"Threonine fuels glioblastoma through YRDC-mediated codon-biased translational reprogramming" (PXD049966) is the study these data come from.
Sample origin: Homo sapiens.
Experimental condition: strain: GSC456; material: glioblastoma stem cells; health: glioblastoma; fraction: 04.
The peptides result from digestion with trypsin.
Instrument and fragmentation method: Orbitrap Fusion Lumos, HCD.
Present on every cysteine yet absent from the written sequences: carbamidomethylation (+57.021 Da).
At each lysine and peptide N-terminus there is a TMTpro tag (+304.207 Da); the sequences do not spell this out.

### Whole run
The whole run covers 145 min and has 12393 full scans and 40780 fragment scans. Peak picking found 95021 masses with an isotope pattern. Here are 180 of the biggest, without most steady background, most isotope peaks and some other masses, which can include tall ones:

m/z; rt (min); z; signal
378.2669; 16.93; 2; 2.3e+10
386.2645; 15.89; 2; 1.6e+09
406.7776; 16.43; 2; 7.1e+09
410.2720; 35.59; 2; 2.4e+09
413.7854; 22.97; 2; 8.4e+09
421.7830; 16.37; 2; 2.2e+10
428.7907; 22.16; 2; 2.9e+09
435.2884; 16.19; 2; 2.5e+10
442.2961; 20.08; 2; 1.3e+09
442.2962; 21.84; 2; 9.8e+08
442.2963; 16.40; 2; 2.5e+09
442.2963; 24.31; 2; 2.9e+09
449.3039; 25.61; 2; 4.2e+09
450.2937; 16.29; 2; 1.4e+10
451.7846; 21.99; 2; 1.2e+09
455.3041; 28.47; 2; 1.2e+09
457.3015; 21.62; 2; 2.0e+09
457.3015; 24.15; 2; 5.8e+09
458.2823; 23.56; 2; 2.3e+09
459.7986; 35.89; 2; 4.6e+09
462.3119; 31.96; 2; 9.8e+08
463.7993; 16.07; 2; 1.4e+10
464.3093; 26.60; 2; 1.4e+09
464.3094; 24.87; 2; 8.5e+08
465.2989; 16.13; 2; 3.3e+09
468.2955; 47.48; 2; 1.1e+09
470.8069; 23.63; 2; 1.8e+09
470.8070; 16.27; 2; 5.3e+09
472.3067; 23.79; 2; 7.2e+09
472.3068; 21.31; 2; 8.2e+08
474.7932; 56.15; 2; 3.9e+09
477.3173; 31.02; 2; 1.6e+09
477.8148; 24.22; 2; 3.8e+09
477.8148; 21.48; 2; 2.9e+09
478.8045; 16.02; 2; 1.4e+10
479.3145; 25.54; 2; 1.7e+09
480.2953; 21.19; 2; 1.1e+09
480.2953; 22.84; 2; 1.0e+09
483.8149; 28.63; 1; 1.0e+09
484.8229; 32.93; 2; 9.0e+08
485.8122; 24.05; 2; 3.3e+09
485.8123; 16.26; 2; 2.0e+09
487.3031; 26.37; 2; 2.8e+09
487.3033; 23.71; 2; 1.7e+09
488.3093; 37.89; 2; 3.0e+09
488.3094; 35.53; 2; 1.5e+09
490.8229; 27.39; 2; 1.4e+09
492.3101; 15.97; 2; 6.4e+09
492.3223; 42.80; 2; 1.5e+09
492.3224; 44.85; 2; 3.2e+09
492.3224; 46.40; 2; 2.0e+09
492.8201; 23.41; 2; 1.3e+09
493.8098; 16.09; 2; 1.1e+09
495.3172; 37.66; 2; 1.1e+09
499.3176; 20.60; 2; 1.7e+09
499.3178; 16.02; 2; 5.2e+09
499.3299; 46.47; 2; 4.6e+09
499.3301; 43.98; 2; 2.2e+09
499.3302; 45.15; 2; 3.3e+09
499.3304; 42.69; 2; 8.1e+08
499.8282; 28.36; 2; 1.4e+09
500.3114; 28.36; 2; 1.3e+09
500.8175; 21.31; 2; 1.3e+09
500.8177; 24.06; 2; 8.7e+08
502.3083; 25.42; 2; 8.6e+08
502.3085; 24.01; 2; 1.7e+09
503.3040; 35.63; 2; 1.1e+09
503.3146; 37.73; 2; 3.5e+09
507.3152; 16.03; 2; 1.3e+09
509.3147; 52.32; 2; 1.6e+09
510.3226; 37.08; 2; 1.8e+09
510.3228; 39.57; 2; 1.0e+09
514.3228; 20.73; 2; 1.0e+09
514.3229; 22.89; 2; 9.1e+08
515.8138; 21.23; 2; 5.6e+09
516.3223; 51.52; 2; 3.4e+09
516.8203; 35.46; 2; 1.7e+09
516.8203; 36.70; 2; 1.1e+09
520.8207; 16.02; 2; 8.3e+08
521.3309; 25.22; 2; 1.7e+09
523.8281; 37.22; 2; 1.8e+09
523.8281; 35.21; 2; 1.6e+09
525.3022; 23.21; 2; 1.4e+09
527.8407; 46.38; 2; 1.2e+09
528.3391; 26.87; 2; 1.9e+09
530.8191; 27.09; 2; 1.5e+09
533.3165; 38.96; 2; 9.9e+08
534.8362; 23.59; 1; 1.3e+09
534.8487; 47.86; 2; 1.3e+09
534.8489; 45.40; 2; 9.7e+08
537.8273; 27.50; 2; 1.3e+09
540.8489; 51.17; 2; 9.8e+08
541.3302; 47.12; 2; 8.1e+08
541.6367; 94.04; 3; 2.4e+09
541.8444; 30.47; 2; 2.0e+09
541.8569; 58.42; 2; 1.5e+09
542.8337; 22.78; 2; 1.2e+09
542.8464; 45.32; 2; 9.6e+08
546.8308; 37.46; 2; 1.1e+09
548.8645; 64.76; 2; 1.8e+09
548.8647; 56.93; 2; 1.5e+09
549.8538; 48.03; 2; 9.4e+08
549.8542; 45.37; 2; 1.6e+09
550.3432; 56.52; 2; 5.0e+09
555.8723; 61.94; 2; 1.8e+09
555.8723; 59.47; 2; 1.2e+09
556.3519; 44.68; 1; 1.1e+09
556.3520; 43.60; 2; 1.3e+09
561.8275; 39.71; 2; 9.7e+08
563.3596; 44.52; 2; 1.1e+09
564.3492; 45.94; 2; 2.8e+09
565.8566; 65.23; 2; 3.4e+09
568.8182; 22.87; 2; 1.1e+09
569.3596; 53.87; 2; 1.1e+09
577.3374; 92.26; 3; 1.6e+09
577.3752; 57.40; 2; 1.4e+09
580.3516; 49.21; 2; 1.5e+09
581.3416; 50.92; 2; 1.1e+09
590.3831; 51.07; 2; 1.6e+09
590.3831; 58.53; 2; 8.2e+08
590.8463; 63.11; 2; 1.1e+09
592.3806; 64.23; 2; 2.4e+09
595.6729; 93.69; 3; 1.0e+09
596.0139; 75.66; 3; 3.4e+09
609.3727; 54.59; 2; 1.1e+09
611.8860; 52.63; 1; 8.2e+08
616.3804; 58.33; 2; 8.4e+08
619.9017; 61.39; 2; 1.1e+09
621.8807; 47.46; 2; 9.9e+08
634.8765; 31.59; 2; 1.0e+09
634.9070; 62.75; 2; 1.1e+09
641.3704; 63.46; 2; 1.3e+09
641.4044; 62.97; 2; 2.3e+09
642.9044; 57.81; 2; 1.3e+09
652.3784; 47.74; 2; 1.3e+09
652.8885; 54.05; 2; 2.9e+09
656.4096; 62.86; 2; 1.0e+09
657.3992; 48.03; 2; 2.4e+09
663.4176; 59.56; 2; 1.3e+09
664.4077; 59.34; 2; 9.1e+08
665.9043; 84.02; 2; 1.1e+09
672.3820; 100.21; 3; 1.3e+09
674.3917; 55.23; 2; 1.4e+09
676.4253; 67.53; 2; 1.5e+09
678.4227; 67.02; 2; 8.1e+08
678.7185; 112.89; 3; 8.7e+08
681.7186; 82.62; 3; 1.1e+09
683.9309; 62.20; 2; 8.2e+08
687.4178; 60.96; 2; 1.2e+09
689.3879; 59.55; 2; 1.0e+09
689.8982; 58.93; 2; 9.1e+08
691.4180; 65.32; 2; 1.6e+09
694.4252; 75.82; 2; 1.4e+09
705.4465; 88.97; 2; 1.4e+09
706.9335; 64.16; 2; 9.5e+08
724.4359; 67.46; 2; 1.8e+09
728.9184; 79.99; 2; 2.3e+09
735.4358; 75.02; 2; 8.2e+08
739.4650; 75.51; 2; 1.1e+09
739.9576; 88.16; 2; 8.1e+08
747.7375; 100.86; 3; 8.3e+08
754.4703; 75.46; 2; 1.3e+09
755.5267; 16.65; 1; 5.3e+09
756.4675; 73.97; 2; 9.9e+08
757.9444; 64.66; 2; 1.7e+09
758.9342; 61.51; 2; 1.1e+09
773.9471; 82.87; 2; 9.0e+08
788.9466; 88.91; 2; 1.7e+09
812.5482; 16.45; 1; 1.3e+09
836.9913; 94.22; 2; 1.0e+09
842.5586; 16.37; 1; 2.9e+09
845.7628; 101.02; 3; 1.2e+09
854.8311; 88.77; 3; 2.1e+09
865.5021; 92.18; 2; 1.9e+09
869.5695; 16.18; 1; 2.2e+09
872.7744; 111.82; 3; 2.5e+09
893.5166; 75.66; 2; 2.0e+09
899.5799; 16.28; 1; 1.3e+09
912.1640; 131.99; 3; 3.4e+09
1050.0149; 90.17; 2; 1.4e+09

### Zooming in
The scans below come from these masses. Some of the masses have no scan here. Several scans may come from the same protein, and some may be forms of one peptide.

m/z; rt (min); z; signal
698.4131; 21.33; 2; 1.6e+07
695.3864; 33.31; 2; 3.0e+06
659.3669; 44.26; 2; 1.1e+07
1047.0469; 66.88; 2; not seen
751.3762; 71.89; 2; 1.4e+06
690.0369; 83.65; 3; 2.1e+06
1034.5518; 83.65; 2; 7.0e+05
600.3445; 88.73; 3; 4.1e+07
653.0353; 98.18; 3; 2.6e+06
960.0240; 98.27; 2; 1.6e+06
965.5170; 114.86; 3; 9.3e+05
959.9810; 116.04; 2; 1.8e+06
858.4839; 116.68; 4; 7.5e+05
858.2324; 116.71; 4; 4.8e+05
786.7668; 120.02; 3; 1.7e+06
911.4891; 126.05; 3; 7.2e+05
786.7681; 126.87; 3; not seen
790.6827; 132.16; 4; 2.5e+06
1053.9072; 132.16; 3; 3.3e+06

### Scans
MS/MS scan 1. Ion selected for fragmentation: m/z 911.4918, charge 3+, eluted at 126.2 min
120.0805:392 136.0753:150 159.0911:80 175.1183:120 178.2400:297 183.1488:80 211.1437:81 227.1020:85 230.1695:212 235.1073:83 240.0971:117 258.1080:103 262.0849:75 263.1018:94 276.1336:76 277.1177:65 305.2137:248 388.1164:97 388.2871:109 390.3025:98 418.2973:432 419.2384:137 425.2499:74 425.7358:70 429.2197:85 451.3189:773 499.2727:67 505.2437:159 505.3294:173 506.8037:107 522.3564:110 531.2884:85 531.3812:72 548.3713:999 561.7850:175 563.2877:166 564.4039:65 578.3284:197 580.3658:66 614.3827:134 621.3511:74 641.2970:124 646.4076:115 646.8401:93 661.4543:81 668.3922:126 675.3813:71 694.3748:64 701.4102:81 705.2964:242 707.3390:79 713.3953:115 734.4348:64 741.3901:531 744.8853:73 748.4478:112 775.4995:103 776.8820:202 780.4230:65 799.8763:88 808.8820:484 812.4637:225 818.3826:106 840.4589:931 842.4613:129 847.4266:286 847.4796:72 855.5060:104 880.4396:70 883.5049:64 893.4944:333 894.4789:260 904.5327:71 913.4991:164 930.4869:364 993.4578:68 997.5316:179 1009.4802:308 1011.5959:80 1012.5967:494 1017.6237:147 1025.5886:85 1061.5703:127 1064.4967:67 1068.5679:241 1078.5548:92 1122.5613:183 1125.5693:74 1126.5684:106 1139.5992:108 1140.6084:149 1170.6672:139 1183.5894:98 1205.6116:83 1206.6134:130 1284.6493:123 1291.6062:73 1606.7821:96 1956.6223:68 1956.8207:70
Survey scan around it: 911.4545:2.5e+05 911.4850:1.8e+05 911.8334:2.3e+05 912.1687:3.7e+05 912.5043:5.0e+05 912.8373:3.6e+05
ID: ILDM[Oxidation]GFADTM[Oxidation]NAVIENLPK
ID confidence: 0.99
Alternatives: none
Ion assignments:
mz,ion
451.3189,y1
548.3713,y2
661.4543,y3
775.4995,y4
904.5327,y5
1017.6237,y6
418.2973,b1
531.3812,b2
646.4076,b3
997.5316,b6
1068.5679,b7
1183.5894,b8
1284.6493,b9
390.3025,a1
276.1336,int(GFA)
120.0805,imm. F
305.2137,cleaved tag

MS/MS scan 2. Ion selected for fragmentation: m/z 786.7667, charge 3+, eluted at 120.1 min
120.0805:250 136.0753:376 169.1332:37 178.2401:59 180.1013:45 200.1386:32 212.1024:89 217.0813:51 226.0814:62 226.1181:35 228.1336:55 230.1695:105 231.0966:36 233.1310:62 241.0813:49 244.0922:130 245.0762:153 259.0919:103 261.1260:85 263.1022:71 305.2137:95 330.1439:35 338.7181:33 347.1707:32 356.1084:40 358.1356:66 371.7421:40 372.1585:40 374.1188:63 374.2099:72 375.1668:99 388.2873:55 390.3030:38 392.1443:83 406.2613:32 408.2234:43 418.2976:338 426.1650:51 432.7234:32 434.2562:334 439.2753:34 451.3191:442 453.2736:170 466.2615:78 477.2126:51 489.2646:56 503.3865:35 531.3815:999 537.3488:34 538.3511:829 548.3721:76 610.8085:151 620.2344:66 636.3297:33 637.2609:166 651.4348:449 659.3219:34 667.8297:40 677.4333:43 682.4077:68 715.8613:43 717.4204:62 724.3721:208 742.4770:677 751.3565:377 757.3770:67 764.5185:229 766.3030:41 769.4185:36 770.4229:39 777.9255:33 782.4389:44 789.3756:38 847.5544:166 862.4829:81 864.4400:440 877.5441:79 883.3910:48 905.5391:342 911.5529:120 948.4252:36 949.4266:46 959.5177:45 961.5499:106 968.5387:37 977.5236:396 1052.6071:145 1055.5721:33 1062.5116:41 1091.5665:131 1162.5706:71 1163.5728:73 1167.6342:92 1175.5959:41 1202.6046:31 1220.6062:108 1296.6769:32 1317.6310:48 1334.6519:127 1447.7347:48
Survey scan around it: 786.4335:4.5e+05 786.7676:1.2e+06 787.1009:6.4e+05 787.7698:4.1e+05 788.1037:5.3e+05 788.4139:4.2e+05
ID: EW[Oxidation]DLLNENIM[Oxidation]LLSK
ID confidence: 0.90
Alternatives: none
Ion assignments:
mz,ion
451.3191,y1
538.3511,y2
651.4348,y3
764.5185,y4
911.5529,y5
434.2562,b1
636.3297,b2
751.3565,b3
864.4400,b4
977.5236,b5
1091.5665,b6
1220.6062,b7
1334.6519,b8
1447.7347,b9
847.5544,y5-CH4SO
959.5177,b5-H2O
1202.6046,b7-H2O
1317.6310,b8-NH3
406.2613,a1
358.1356,int(NEN)
374.2099,int(IM[Oxidation]L)
375.1668,int(NIM[Oxidation])
305.2137,cleaved tag

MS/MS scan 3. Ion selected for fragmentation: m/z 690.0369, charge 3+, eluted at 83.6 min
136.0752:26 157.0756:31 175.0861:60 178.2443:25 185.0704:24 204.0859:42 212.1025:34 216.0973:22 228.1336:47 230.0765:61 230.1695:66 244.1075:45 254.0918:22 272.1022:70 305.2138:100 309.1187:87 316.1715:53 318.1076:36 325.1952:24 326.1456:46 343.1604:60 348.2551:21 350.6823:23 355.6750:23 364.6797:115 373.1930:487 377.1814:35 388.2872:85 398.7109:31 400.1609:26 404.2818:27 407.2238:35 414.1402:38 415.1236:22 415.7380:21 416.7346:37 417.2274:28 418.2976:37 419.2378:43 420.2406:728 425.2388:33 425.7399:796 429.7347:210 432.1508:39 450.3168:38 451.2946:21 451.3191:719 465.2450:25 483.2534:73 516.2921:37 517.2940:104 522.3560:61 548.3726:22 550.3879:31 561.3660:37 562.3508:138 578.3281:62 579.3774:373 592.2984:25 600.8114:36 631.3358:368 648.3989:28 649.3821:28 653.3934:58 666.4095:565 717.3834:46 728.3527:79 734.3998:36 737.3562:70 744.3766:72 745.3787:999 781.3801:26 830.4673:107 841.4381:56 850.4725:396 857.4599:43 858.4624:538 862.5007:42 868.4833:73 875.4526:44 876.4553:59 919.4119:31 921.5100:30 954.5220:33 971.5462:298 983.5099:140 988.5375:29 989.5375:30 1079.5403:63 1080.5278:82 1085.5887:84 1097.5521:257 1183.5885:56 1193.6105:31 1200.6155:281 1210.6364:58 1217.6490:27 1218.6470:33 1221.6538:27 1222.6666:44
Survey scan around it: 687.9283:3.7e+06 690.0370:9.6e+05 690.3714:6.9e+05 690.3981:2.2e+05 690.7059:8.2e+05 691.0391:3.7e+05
ID: DPNNLLNDW[Oxidation]SQK
ID confidence: 0.90
Alternatives: none
Ion assignments:
mz,ion
451.3191,y1
579.3774,y2
666.4095,y3
868.4833,y4
983.5099,y5
1097.5521,y6
1210.6364,y7
420.2406,b1
517.2940,b2
631.3358,b3
745.3787,b4
858.4624,b5
971.5462,b6
1085.5887,b7
1200.6155,b8
561.3660,y2-H2O
562.3508,y2-NH3
648.3989,y3-H2O
649.3821,y3-NH3
325.1952,y3-NH3²⁺
850.4725,y4-H2O
425.7399,y4-H2O²⁺
483.2534,y5-H2O²⁺
1079.5403,y6-H2O
1080.5278,y6-NH3
1193.6105,y7-NH3
728.3527,b4-NH3
841.4381,b5-NH3
954.5220,b6-NH3
1183.5885,b8-NH3
717.3834,a4
830.4673,a5
212.1025,int(PN)
216.0973,int(SQ)
228.1336,int(NL)
230.0765,int(ND)
318.1076,int(DW[Oxidation])
326.1456,int(PNN)
343.1604,int(LND)
432.1508,int(NDW[Oxidation])
305.2138,cleaved tag

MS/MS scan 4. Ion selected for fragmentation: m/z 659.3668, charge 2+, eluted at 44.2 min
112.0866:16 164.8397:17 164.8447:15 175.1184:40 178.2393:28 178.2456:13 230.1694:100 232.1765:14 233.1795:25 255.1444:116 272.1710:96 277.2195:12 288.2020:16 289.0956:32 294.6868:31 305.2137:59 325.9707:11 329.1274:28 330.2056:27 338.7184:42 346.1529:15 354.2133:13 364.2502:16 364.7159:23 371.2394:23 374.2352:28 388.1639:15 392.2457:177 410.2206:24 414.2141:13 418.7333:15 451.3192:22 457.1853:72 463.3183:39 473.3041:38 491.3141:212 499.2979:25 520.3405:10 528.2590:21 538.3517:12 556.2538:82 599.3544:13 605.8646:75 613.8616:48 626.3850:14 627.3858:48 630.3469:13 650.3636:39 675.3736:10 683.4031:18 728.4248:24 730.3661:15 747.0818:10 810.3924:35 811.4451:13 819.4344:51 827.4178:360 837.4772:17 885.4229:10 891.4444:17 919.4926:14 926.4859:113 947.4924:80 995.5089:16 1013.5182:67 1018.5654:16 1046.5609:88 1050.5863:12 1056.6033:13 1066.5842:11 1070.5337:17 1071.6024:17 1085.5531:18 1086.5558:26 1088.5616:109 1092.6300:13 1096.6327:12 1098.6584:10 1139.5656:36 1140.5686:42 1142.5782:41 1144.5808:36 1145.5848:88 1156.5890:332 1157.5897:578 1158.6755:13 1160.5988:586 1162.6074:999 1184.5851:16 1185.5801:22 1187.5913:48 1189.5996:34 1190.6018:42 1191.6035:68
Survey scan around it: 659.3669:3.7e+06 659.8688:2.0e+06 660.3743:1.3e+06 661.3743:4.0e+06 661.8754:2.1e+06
ID: SVPACQVPR
ID confidence: 0.99
Alternatives: none
Ion assignments:
mz,ion
175.1184,y1
272.1710,y2
371.2394,y3
499.2979,y4
730.3661,y6
827.4178,y7
414.2141,y7²⁺
926.4859,y8
392.2457,b1
491.3141,b2
819.4344,b5
947.4924,b6
1046.5609,b7
255.1444,y2-NH3
354.2133,y3-NH3
810.3924,y7-NH3
473.3041,b2-H2O
364.2502,a1
463.3183,a2
919.4926,a6
1018.5654,a7
650.3636,precursor-H2O²⁺
329.1274,int(PAC)
388.1639,int(CQV)
457.1853,int(PACQ)
556.2538,int(PACQV)
112.0866,imm. R-NH3
305.2137,cleaved tag

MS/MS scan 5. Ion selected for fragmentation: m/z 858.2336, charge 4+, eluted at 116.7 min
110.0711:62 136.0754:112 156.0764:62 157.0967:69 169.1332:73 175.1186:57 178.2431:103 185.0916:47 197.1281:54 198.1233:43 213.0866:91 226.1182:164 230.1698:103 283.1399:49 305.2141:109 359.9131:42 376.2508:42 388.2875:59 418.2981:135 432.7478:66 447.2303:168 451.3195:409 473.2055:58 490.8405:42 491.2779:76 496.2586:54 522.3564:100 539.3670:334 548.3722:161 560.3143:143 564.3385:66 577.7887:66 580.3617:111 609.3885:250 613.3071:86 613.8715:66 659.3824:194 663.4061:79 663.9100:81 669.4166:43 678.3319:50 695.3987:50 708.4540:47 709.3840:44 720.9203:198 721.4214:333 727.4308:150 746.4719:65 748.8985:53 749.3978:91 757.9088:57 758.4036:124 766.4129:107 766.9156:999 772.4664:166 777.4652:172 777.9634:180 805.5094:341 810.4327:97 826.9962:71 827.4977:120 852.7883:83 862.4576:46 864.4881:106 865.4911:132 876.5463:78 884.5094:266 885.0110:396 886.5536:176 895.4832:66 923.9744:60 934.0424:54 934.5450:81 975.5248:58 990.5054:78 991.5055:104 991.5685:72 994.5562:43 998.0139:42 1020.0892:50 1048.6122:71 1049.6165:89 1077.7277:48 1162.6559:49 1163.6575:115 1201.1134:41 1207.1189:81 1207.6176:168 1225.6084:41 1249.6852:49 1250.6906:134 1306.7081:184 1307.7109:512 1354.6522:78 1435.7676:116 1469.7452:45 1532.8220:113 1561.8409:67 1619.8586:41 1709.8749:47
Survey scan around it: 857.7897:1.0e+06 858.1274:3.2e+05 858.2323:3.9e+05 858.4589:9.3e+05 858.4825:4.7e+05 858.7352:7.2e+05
ID: KNFEVVDLVDVNTPDLM[Oxidation]APVSAK
ID confidence: 0.99
Alternatives: none
Ion assignments:
mz,ion
451.3195,y1
522.3564,y2
609.3885,y3
708.4540,y4
805.5094,y5
876.5463,y6
564.3385,b4²⁺
613.8715,b5²⁺
663.4061,b6²⁺
720.9203,b7²⁺
777.4652,b8²⁺
826.9962,b9²⁺
884.5094,b10²⁺
934.0424,b11²⁺
305.2141,cleaved tag
663.9100,b6²⁺+i
721.4214,b7²⁺+i
777.9634,b8²⁺+i
827.4977,b9²⁺+i
885.0110,b10²⁺+i
934.5450,b11²⁺+i

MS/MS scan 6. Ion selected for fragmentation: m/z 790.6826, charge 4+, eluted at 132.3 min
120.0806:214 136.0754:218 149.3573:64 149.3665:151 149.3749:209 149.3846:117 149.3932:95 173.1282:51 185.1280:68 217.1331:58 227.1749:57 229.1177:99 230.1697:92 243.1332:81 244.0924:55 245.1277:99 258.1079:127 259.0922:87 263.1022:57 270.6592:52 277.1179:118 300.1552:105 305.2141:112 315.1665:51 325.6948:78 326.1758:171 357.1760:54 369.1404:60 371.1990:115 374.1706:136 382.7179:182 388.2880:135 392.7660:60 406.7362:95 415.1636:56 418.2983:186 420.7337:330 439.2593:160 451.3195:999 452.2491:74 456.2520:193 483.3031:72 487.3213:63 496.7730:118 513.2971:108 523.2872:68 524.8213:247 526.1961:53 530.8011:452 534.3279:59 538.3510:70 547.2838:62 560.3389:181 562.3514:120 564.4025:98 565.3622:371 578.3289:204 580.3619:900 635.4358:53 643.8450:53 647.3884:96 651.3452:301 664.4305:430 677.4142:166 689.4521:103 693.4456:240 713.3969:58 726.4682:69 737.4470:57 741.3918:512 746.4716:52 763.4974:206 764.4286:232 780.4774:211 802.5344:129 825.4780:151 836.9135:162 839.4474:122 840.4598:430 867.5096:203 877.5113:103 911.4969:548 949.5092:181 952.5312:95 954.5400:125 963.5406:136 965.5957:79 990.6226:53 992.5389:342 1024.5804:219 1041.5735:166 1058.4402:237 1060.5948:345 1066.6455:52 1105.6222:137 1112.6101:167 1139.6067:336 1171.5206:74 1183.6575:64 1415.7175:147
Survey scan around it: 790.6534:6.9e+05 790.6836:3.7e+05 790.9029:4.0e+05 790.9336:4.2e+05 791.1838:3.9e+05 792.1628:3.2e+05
ID: M[Oxidation]AQLLDLSVDESEAFLSNLVVNK
ID confidence: 0.99
Alternatives: none
Ion assignments:
mz,ion
451.3195,y1
565.3622,y2
664.4305,y3
763.4974,y4
990.6226,y6
452.2491,b1
523.2872,b2
651.3452,b3
764.4286,b4
877.5113,b5
992.5389,b6
1105.6222,b7
746.4716,y4-NH3
315.1665,int(LSN)
120.0806,imm. F
305.2141,cleaved tag
Likely co-fragmented peptide: LCYVALDFEQEMATAASSSSLEK (4+, m/z 790.40): b2 578.3289, y2 580.3619, y3 693.4456, b3 741.3918, y4 780.4774, b4 840.4598, y5 867.5096, b5 911.4969, y6 954.5400, b6 1024.5804, y7 1041.5735, y8 1112.6101, b7 1139.6067, b9 1415.7175

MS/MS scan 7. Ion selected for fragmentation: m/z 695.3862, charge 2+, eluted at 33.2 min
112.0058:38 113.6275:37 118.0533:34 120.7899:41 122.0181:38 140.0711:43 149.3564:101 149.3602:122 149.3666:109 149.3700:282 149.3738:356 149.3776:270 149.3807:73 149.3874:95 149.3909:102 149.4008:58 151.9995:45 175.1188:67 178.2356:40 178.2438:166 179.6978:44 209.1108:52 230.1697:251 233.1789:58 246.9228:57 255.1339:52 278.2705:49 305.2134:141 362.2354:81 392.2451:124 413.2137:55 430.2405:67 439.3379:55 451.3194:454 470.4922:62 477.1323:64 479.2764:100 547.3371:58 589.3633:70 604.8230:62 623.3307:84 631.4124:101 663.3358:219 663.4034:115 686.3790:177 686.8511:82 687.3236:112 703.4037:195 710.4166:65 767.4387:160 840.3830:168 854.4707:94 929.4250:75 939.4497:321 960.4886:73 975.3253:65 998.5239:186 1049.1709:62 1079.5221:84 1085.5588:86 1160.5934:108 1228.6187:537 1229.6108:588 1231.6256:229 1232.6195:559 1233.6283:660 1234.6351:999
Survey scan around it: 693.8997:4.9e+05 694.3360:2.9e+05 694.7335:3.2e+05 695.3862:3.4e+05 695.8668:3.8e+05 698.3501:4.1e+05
ID: SSGSGCVK
ID confidence: 0.99
Alternatives: none
Ion assignments:
mz,ion
451.3194,y1
710.4166,y3
767.4387,y4
854.4707,y5
998.5239,y7
392.2451,b1
479.2764,b2
623.3307,b4
840.3830,b6
939.4497,b7
686.3790,precursor-H2O²⁺
305.2134,cleaved tag

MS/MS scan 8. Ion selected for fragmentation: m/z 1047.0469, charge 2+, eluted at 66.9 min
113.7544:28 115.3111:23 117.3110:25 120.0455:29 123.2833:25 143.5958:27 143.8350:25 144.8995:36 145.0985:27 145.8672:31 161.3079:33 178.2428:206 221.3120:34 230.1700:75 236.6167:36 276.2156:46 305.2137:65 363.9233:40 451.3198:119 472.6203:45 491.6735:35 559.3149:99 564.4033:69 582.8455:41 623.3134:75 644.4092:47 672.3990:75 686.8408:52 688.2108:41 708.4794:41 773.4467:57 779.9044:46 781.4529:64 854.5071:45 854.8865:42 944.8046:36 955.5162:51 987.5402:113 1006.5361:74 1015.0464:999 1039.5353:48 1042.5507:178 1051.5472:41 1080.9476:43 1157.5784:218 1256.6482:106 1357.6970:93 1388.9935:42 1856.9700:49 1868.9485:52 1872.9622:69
ID: M[Oxidation]GNITVDSSSGCLK
ID confidence: 0.99
Alternatives: none
Ion assignments:
mz,ion
451.3198,y1
564.4033,y2
781.4529,y4
955.5162,y6
1042.5507,y7
1157.5784,y8
1256.6482,y9
1357.6970,y10
623.3134,b3
1051.5472,b7
559.3149,b3-CH4SO
672.3990,b4-CH4SO
773.4467,b5-CH4SO
987.5402,b7-CH4SO
1015.0464,precursor-CH4SO²⁺
305.2137,cleaved tag

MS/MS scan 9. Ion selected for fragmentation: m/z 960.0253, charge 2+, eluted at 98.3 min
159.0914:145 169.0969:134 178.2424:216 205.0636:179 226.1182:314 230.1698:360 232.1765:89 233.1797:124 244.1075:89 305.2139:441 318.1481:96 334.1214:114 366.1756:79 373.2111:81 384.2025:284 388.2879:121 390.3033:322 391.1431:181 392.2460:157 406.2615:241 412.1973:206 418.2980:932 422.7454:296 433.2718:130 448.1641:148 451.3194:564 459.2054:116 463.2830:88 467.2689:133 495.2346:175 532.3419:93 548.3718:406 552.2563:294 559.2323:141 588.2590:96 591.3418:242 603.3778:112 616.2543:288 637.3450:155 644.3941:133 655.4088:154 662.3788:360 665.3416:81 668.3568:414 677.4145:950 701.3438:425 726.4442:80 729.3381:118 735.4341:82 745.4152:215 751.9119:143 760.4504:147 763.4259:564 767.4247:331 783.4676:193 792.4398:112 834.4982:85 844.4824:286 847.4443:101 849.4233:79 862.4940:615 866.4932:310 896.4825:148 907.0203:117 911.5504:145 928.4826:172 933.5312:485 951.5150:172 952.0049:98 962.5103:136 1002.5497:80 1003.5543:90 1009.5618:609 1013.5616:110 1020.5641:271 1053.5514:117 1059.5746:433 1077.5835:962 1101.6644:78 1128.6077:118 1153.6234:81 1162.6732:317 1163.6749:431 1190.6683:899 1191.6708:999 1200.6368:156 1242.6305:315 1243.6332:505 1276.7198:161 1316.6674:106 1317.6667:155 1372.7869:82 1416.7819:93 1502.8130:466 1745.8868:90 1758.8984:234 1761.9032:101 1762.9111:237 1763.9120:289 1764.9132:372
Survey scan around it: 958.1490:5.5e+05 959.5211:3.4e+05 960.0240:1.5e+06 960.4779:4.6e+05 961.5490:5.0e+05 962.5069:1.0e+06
ID: SFEVVFNDPEK
ID confidence: 0.90
Alternatives: none
Ion assignments:
mz,ion
451.3194,y1
677.4145,y3
792.4398,y4
1053.5514,y6
392.2460,b1
668.3568,b3
767.4247,b4
866.4932,b5
1013.5616,b6
1242.6305,b8
951.5150,precursor-NH3²⁺
305.2139,cleaved tag

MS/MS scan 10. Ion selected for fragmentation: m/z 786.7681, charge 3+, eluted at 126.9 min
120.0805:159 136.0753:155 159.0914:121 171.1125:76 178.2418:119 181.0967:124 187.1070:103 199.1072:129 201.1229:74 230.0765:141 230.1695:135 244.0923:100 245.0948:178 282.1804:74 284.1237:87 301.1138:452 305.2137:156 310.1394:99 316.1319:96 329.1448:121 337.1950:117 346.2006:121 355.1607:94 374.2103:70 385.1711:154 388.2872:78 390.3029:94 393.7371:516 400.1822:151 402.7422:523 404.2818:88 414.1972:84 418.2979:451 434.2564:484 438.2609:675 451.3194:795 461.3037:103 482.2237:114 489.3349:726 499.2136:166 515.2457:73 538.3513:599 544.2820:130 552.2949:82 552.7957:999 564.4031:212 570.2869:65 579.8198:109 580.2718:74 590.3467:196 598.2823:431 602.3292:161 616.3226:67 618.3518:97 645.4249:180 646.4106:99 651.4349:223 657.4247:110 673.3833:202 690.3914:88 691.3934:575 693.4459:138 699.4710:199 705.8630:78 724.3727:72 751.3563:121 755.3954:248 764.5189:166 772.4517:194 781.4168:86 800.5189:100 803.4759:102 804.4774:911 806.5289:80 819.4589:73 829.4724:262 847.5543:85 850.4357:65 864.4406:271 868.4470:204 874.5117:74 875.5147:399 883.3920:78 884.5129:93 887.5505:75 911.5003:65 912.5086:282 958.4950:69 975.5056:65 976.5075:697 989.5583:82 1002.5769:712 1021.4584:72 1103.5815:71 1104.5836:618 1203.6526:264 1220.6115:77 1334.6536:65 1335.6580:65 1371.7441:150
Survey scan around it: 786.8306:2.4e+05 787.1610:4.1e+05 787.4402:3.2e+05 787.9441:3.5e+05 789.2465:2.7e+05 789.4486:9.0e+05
The same precursor as scan 2, but 7 min later. Recurring here: scan 2's b3, b4, b7, b8, y1, y2, y3 and y4.
ID: EW[Oxidation]DLLNENIM[Oxidation]LLSK
ID confidence: 0.70
Alternatives: none
Ion assignments:
mz,ion
451.3194,y1
538.3513,y2
651.4349,y3
764.5189,y4
691.3934,y9²⁺
804.4774,y11²⁺
434.2564,b1
751.3563,b3
864.4406,b4
1220.6115,b7
1334.6536,b8
847.5543,y5-CH4SO
374.2103,int(IM[Oxidation]L)
159.0914,imm. W
305.2137,cleaved tag
1335.6580,b8+i

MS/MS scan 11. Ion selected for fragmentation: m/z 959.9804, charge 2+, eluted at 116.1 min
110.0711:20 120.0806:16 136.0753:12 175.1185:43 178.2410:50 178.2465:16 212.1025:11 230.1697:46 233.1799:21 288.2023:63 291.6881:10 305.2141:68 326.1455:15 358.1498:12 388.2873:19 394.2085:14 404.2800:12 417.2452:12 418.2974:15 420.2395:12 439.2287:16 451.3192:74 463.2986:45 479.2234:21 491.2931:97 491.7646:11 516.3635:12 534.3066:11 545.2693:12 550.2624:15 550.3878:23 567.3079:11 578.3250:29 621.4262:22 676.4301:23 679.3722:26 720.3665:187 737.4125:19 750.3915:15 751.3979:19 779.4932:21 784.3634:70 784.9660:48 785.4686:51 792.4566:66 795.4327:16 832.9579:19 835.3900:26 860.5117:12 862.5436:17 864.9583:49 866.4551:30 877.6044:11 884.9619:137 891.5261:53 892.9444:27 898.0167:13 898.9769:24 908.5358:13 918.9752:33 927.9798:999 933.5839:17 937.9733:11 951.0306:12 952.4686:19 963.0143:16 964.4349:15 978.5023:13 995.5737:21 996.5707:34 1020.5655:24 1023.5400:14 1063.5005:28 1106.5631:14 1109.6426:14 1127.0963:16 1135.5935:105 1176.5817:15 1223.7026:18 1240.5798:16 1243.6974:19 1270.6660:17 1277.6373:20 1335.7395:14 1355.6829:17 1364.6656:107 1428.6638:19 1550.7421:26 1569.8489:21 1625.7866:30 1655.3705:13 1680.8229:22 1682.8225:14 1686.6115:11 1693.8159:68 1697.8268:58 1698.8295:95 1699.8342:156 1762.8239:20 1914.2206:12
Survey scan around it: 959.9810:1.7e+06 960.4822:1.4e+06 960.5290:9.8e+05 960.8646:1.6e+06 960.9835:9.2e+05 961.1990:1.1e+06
ID: WSTLVEDYGM[Oxidation]ELR
ID confidence: 0.99
Alternatives: none
Ion assignments:
mz,ion
175.1185,y1
288.2023,y2
417.2452,y3
784.3634,y6
1240.5798,y10
1428.6638,y12
491.2931,b1
578.3250,b2
679.3722,b3
792.4566,b4
891.5261,b5
1020.5655,b6
1135.5935,b7
1355.6829,b9
720.3665,y6-CH4SO
835.3900,y7-CH4SO
964.4349,y8-CH4SO
1063.5005,y9-CH4SO
1176.5817,y10-CH4SO
1277.6373,y11-CH4SO
1364.6656,y12-CH4SO
463.2986,a1
927.9798,precursor-CH4SO²⁺
136.0753,imm. Y
305.2141,cleaved tag
Likely co-fragmented peptide: VLPNPEGEGLPHCLEAPLPAVLPR (3+, m/z 960.53): y8 862.5436, y9 933.5839, y12 1335.7395, y14 1569.8489

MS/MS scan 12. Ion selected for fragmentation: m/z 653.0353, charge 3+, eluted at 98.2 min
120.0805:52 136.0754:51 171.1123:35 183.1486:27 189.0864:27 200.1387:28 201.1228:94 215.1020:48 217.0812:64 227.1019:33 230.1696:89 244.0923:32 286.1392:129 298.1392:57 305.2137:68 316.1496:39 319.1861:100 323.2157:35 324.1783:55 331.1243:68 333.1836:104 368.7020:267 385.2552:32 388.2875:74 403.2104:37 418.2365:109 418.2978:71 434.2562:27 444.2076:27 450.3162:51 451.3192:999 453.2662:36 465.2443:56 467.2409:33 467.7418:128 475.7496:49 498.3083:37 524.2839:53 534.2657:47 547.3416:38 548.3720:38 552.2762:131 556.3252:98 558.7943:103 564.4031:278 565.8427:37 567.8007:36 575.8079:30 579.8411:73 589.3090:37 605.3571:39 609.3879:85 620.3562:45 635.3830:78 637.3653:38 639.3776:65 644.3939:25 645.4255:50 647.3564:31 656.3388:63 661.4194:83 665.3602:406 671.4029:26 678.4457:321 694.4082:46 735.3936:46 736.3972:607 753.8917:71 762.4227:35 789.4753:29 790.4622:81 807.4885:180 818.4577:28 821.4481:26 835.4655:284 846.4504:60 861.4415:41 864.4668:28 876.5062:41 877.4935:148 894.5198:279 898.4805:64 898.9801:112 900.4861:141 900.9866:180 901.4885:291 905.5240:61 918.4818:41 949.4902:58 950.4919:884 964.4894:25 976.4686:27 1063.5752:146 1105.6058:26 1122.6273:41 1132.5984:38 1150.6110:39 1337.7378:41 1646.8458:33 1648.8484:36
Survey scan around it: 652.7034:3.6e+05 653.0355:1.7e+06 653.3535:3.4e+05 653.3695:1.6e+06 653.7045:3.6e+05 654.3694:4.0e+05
ID: CSIAVDISENLK
ID confidence: 0.99
Alternatives: none
Ion assignments:
mz,ion
451.3192,y1
564.4031,y2
678.4457,y3
807.4885,y4
894.5198,y5
1122.6273,y7
465.2443,b1
552.2762,b2
665.3602,b3
736.3972,b4
835.4655,b5
950.4919,b6
1063.5752,b7
1150.6110,b8
661.4194,y3-NH3
789.4753,y4-H2O
790.4622,y4-NH3
876.5062,y5-H2O
877.4935,y5-NH3
1105.6058,y7-NH3
694.4082,y10-H2O²⁺
534.2657,b2-H2O
1132.5984,b8-H2O
524.2839,a2
637.3653,a3
647.3564,precursor-NH3³⁺
171.1123,int(AV)
189.0864,int(SE-CO)
201.1228,int(SI)
215.1020,int(VD)
217.0812,int(SE)
244.0923,int(EN)
286.1392,int(AVD)
298.1392,int(DIS-H2O)
316.1496,int(DIS)
331.1243,int(SEN)
444.2076,int(ISEN)
305.2137,cleaved tag

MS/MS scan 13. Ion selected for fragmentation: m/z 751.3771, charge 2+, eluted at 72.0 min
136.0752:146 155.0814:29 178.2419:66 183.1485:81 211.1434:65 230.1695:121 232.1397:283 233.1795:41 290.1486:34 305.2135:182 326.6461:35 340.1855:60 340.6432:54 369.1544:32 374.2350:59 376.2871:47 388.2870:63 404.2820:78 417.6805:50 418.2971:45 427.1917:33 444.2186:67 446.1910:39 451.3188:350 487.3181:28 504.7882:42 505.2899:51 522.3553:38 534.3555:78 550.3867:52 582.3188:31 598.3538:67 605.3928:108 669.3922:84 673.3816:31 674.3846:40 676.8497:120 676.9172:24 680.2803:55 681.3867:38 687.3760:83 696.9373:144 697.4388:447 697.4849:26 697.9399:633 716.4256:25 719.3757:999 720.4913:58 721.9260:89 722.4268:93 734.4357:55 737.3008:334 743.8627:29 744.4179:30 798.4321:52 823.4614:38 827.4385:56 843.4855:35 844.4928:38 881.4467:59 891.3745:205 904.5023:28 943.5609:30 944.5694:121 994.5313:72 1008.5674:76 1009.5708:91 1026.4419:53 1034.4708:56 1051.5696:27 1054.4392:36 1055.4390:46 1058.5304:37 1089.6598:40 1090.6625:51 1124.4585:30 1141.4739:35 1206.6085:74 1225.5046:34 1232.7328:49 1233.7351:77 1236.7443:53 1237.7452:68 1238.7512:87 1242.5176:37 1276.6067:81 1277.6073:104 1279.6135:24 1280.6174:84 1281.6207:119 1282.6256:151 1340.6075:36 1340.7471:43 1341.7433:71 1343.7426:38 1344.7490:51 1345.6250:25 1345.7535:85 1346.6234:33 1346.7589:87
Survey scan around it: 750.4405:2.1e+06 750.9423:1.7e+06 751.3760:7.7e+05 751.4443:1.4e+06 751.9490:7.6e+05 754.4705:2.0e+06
ID: VSCM[Oxidation]FIPDGR
ID confidence: 0.90
Alternatives: none
Ion assignments:
mz,ion
232.1397,y2
444.2186,y4
404.2820,b1
1058.5304,b6
427.1917,y4-NH3
1034.4708,y9-CH4SO
881.4467,b5-CH4SO
994.5313,b6-CH4SO
1206.6085,b8-CH4SO
376.2871,a1
719.3757,precursor-CH4SO²⁺
305.2135,cleaved tag

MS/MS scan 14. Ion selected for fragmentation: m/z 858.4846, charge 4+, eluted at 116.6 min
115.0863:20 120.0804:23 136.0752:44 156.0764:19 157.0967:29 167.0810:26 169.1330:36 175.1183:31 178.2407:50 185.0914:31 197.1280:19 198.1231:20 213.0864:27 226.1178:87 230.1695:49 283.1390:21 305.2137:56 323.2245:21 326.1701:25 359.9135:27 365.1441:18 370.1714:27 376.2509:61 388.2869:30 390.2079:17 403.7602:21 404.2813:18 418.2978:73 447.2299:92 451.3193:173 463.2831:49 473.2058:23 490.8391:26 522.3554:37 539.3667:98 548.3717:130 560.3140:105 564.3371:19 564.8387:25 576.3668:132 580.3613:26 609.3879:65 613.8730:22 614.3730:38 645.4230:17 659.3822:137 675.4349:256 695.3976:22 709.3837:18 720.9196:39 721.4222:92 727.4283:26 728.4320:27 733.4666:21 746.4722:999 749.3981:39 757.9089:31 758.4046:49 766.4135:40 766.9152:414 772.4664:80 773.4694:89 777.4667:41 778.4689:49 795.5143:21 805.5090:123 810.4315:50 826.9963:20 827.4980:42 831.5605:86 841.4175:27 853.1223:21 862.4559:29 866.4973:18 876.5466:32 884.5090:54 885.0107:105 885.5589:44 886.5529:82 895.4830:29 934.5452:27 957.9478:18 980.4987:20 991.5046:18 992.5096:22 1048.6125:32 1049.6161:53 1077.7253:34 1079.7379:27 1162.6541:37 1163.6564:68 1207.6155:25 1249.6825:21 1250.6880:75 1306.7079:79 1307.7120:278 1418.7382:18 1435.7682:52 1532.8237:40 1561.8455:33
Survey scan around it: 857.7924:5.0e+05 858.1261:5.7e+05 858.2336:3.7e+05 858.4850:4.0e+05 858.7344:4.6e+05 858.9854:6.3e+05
ID: KNFEVVDLVDVNTPDLM[Oxidation]APVSAK via the M+1 peak
ID confidence: 0.90
Alternatives: none
Ion assignments:
mz,ion
451.3193,y1
522.3554,y2
609.3879,y3
805.5090,y5
876.5466,y6
564.3371,b4²⁺
613.8730,b5²⁺
720.9196,b7²⁺
777.4667,b8²⁺
826.9963,b9²⁺
884.5090,b10²⁺
120.0804,imm. F
305.2137,cleaved tag
564.8387,b4²⁺+i
614.3730,b5²⁺+i
721.4222,b7²⁺+i
827.4980,b9²⁺+i
885.0107,b10²⁺+i

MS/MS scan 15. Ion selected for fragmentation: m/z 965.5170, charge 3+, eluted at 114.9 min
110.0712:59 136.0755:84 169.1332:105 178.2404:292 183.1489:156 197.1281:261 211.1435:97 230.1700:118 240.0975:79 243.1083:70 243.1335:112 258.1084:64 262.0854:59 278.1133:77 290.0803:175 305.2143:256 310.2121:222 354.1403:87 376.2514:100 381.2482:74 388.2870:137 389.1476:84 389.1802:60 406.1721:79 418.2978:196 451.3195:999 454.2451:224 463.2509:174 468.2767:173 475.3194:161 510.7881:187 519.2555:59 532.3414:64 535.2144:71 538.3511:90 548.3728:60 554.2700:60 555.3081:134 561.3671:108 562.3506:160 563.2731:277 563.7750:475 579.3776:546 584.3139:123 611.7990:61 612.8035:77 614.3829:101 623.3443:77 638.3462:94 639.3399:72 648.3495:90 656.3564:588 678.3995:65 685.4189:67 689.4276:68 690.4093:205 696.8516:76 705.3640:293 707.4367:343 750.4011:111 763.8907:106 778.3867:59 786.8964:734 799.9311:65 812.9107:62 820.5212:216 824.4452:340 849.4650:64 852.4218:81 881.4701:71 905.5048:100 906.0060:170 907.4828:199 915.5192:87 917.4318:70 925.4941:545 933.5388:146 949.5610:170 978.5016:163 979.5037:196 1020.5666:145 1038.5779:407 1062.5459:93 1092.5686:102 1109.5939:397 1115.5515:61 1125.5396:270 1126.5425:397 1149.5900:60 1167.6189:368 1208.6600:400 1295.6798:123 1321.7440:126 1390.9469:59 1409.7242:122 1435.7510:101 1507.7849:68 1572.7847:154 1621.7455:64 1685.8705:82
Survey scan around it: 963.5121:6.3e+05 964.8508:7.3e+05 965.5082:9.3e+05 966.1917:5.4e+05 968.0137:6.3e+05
ID: YSTPATLEQNYIVCELQQK via the M+1 peak
ID confidence: 0.99
Alternatives: none
Ion assignments:
mz,ion
451.3195,y1
579.3776,y2
707.4367,y3
820.5212,y4
949.5610,y5
1109.5939,y6
1208.6600,y7
1321.7440,y8
799.9311,y10²⁺
468.2767,b1
555.3081,b2
656.3564,b3
824.4452,b5
925.4941,b6
1038.5779,b7
1167.6189,b8
1295.6798,b9
1409.7242,b10
1572.7847,b11
1685.8705,b12
561.3671,y2-H2O
562.3506,y2-NH3
689.4276,y3-H2O
690.4093,y3-NH3
1092.5686,y6-NH3
1062.5459,y15-NH3²⁺
638.3462,b3-H2O
907.4828,b6-H2O
1020.5666,b7-H2O
240.0975,int(EQ-H2O)
243.1083,int(QN)
243.1335,int(LE)
258.1084,int(EQ)
262.0854,int(CE-CO)
278.1133,int(NY)
290.0803,int(CE)
389.1476,int(VCE)
406.1721,int(QNY)
519.2555,int(QNYI)
535.2144,int(EQNY)
136.0755,imm. Y
305.2143,cleaved tag

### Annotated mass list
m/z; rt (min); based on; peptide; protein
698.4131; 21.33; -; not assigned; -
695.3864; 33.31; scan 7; SSGSGCVK; FAM185A
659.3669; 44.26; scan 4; SVPACQVPR; RPP38
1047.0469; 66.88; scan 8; M[Oxidation]GNITVDSSSGCLK; FAM185A
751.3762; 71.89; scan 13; VSCM[Oxidation]FIPDGR; TXNIP
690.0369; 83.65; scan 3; DPNNLLNDW[Oxidation]SQK; PSMD12
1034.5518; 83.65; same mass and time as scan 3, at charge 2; DPNNLLNDW[Oxidation]SQK; PSMD12
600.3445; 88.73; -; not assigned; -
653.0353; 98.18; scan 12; CSIAVDISENLK; RPP38
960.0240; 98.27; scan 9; SFEVVFNDPEK; TXNIP
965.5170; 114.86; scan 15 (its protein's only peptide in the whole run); YSTPATLEQNYIVCELQQK via the M+1 peak; DDX10 (rests on one peptide)
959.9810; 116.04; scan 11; WSTLVEDYGM[Oxidation]ELR; PSMD12
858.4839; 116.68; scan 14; KNFEVVDLVDVNTPDLM[Oxidation]APVSAK via the M+1 peak; TXNIP
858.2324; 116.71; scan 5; KNFEVVDLVDVNTPDLM[Oxidation]APVSAK; TXNIP
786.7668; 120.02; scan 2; EW[Oxidation]DLLNENIM[Oxidation]LLSK; PSMD12
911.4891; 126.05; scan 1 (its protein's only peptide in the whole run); ILDM[Oxidation]GFADTM[Oxidation]NAVIENLPK; DDX10 (rests on one peptide)
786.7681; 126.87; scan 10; EW[Oxidation]DLLNENIM[Oxidation]LLSK (uncertain); PSMD12, if the peptide is right
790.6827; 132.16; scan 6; M[Oxidation]AQLLDLSVDESEAFLSNLVVNK; PSMD12
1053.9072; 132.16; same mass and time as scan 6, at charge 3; M[Oxidation]AQLLDLSVDESEAFLSNLVVNK; PSMD12

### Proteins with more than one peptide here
- Scans 1 and 15: 2 peptides of Probable ATP-dependent RNA helicase DDX10 (DDX10, Q13206). These scans cover residues 227-245 and 282-300 of its 875 residues.
- Scans 2, 3, 6 and 11: 4 peptides of 26S proteasome non-ATPase regulatory subunit 12 (PSMD12, O00232). These scans cover residues 79-92, 317-329, 378-400 and 420-431 of its 456 residues. Scan 10 may belong here too.
- Scans 4 and 12: 2 peptides of Ribonuclease P protein subunit p38 (RPP38, P78345). These scans cover residues 80-91 and 155-163 of its 283 residues.
- Scans 5, 9, 13 and 14: 3 peptides of Thioredoxin-interacting protein (TXNIP, Q9H3M7). These scans cover residues 9-19, 141-163 and 168-177 of its 391 residues.
- Scans 7 and 8: 2 peptides of Protein FAM185A (FAM185A, Q8N0U4). These scans cover residues 156-163 and 273-286 of its 392 residues.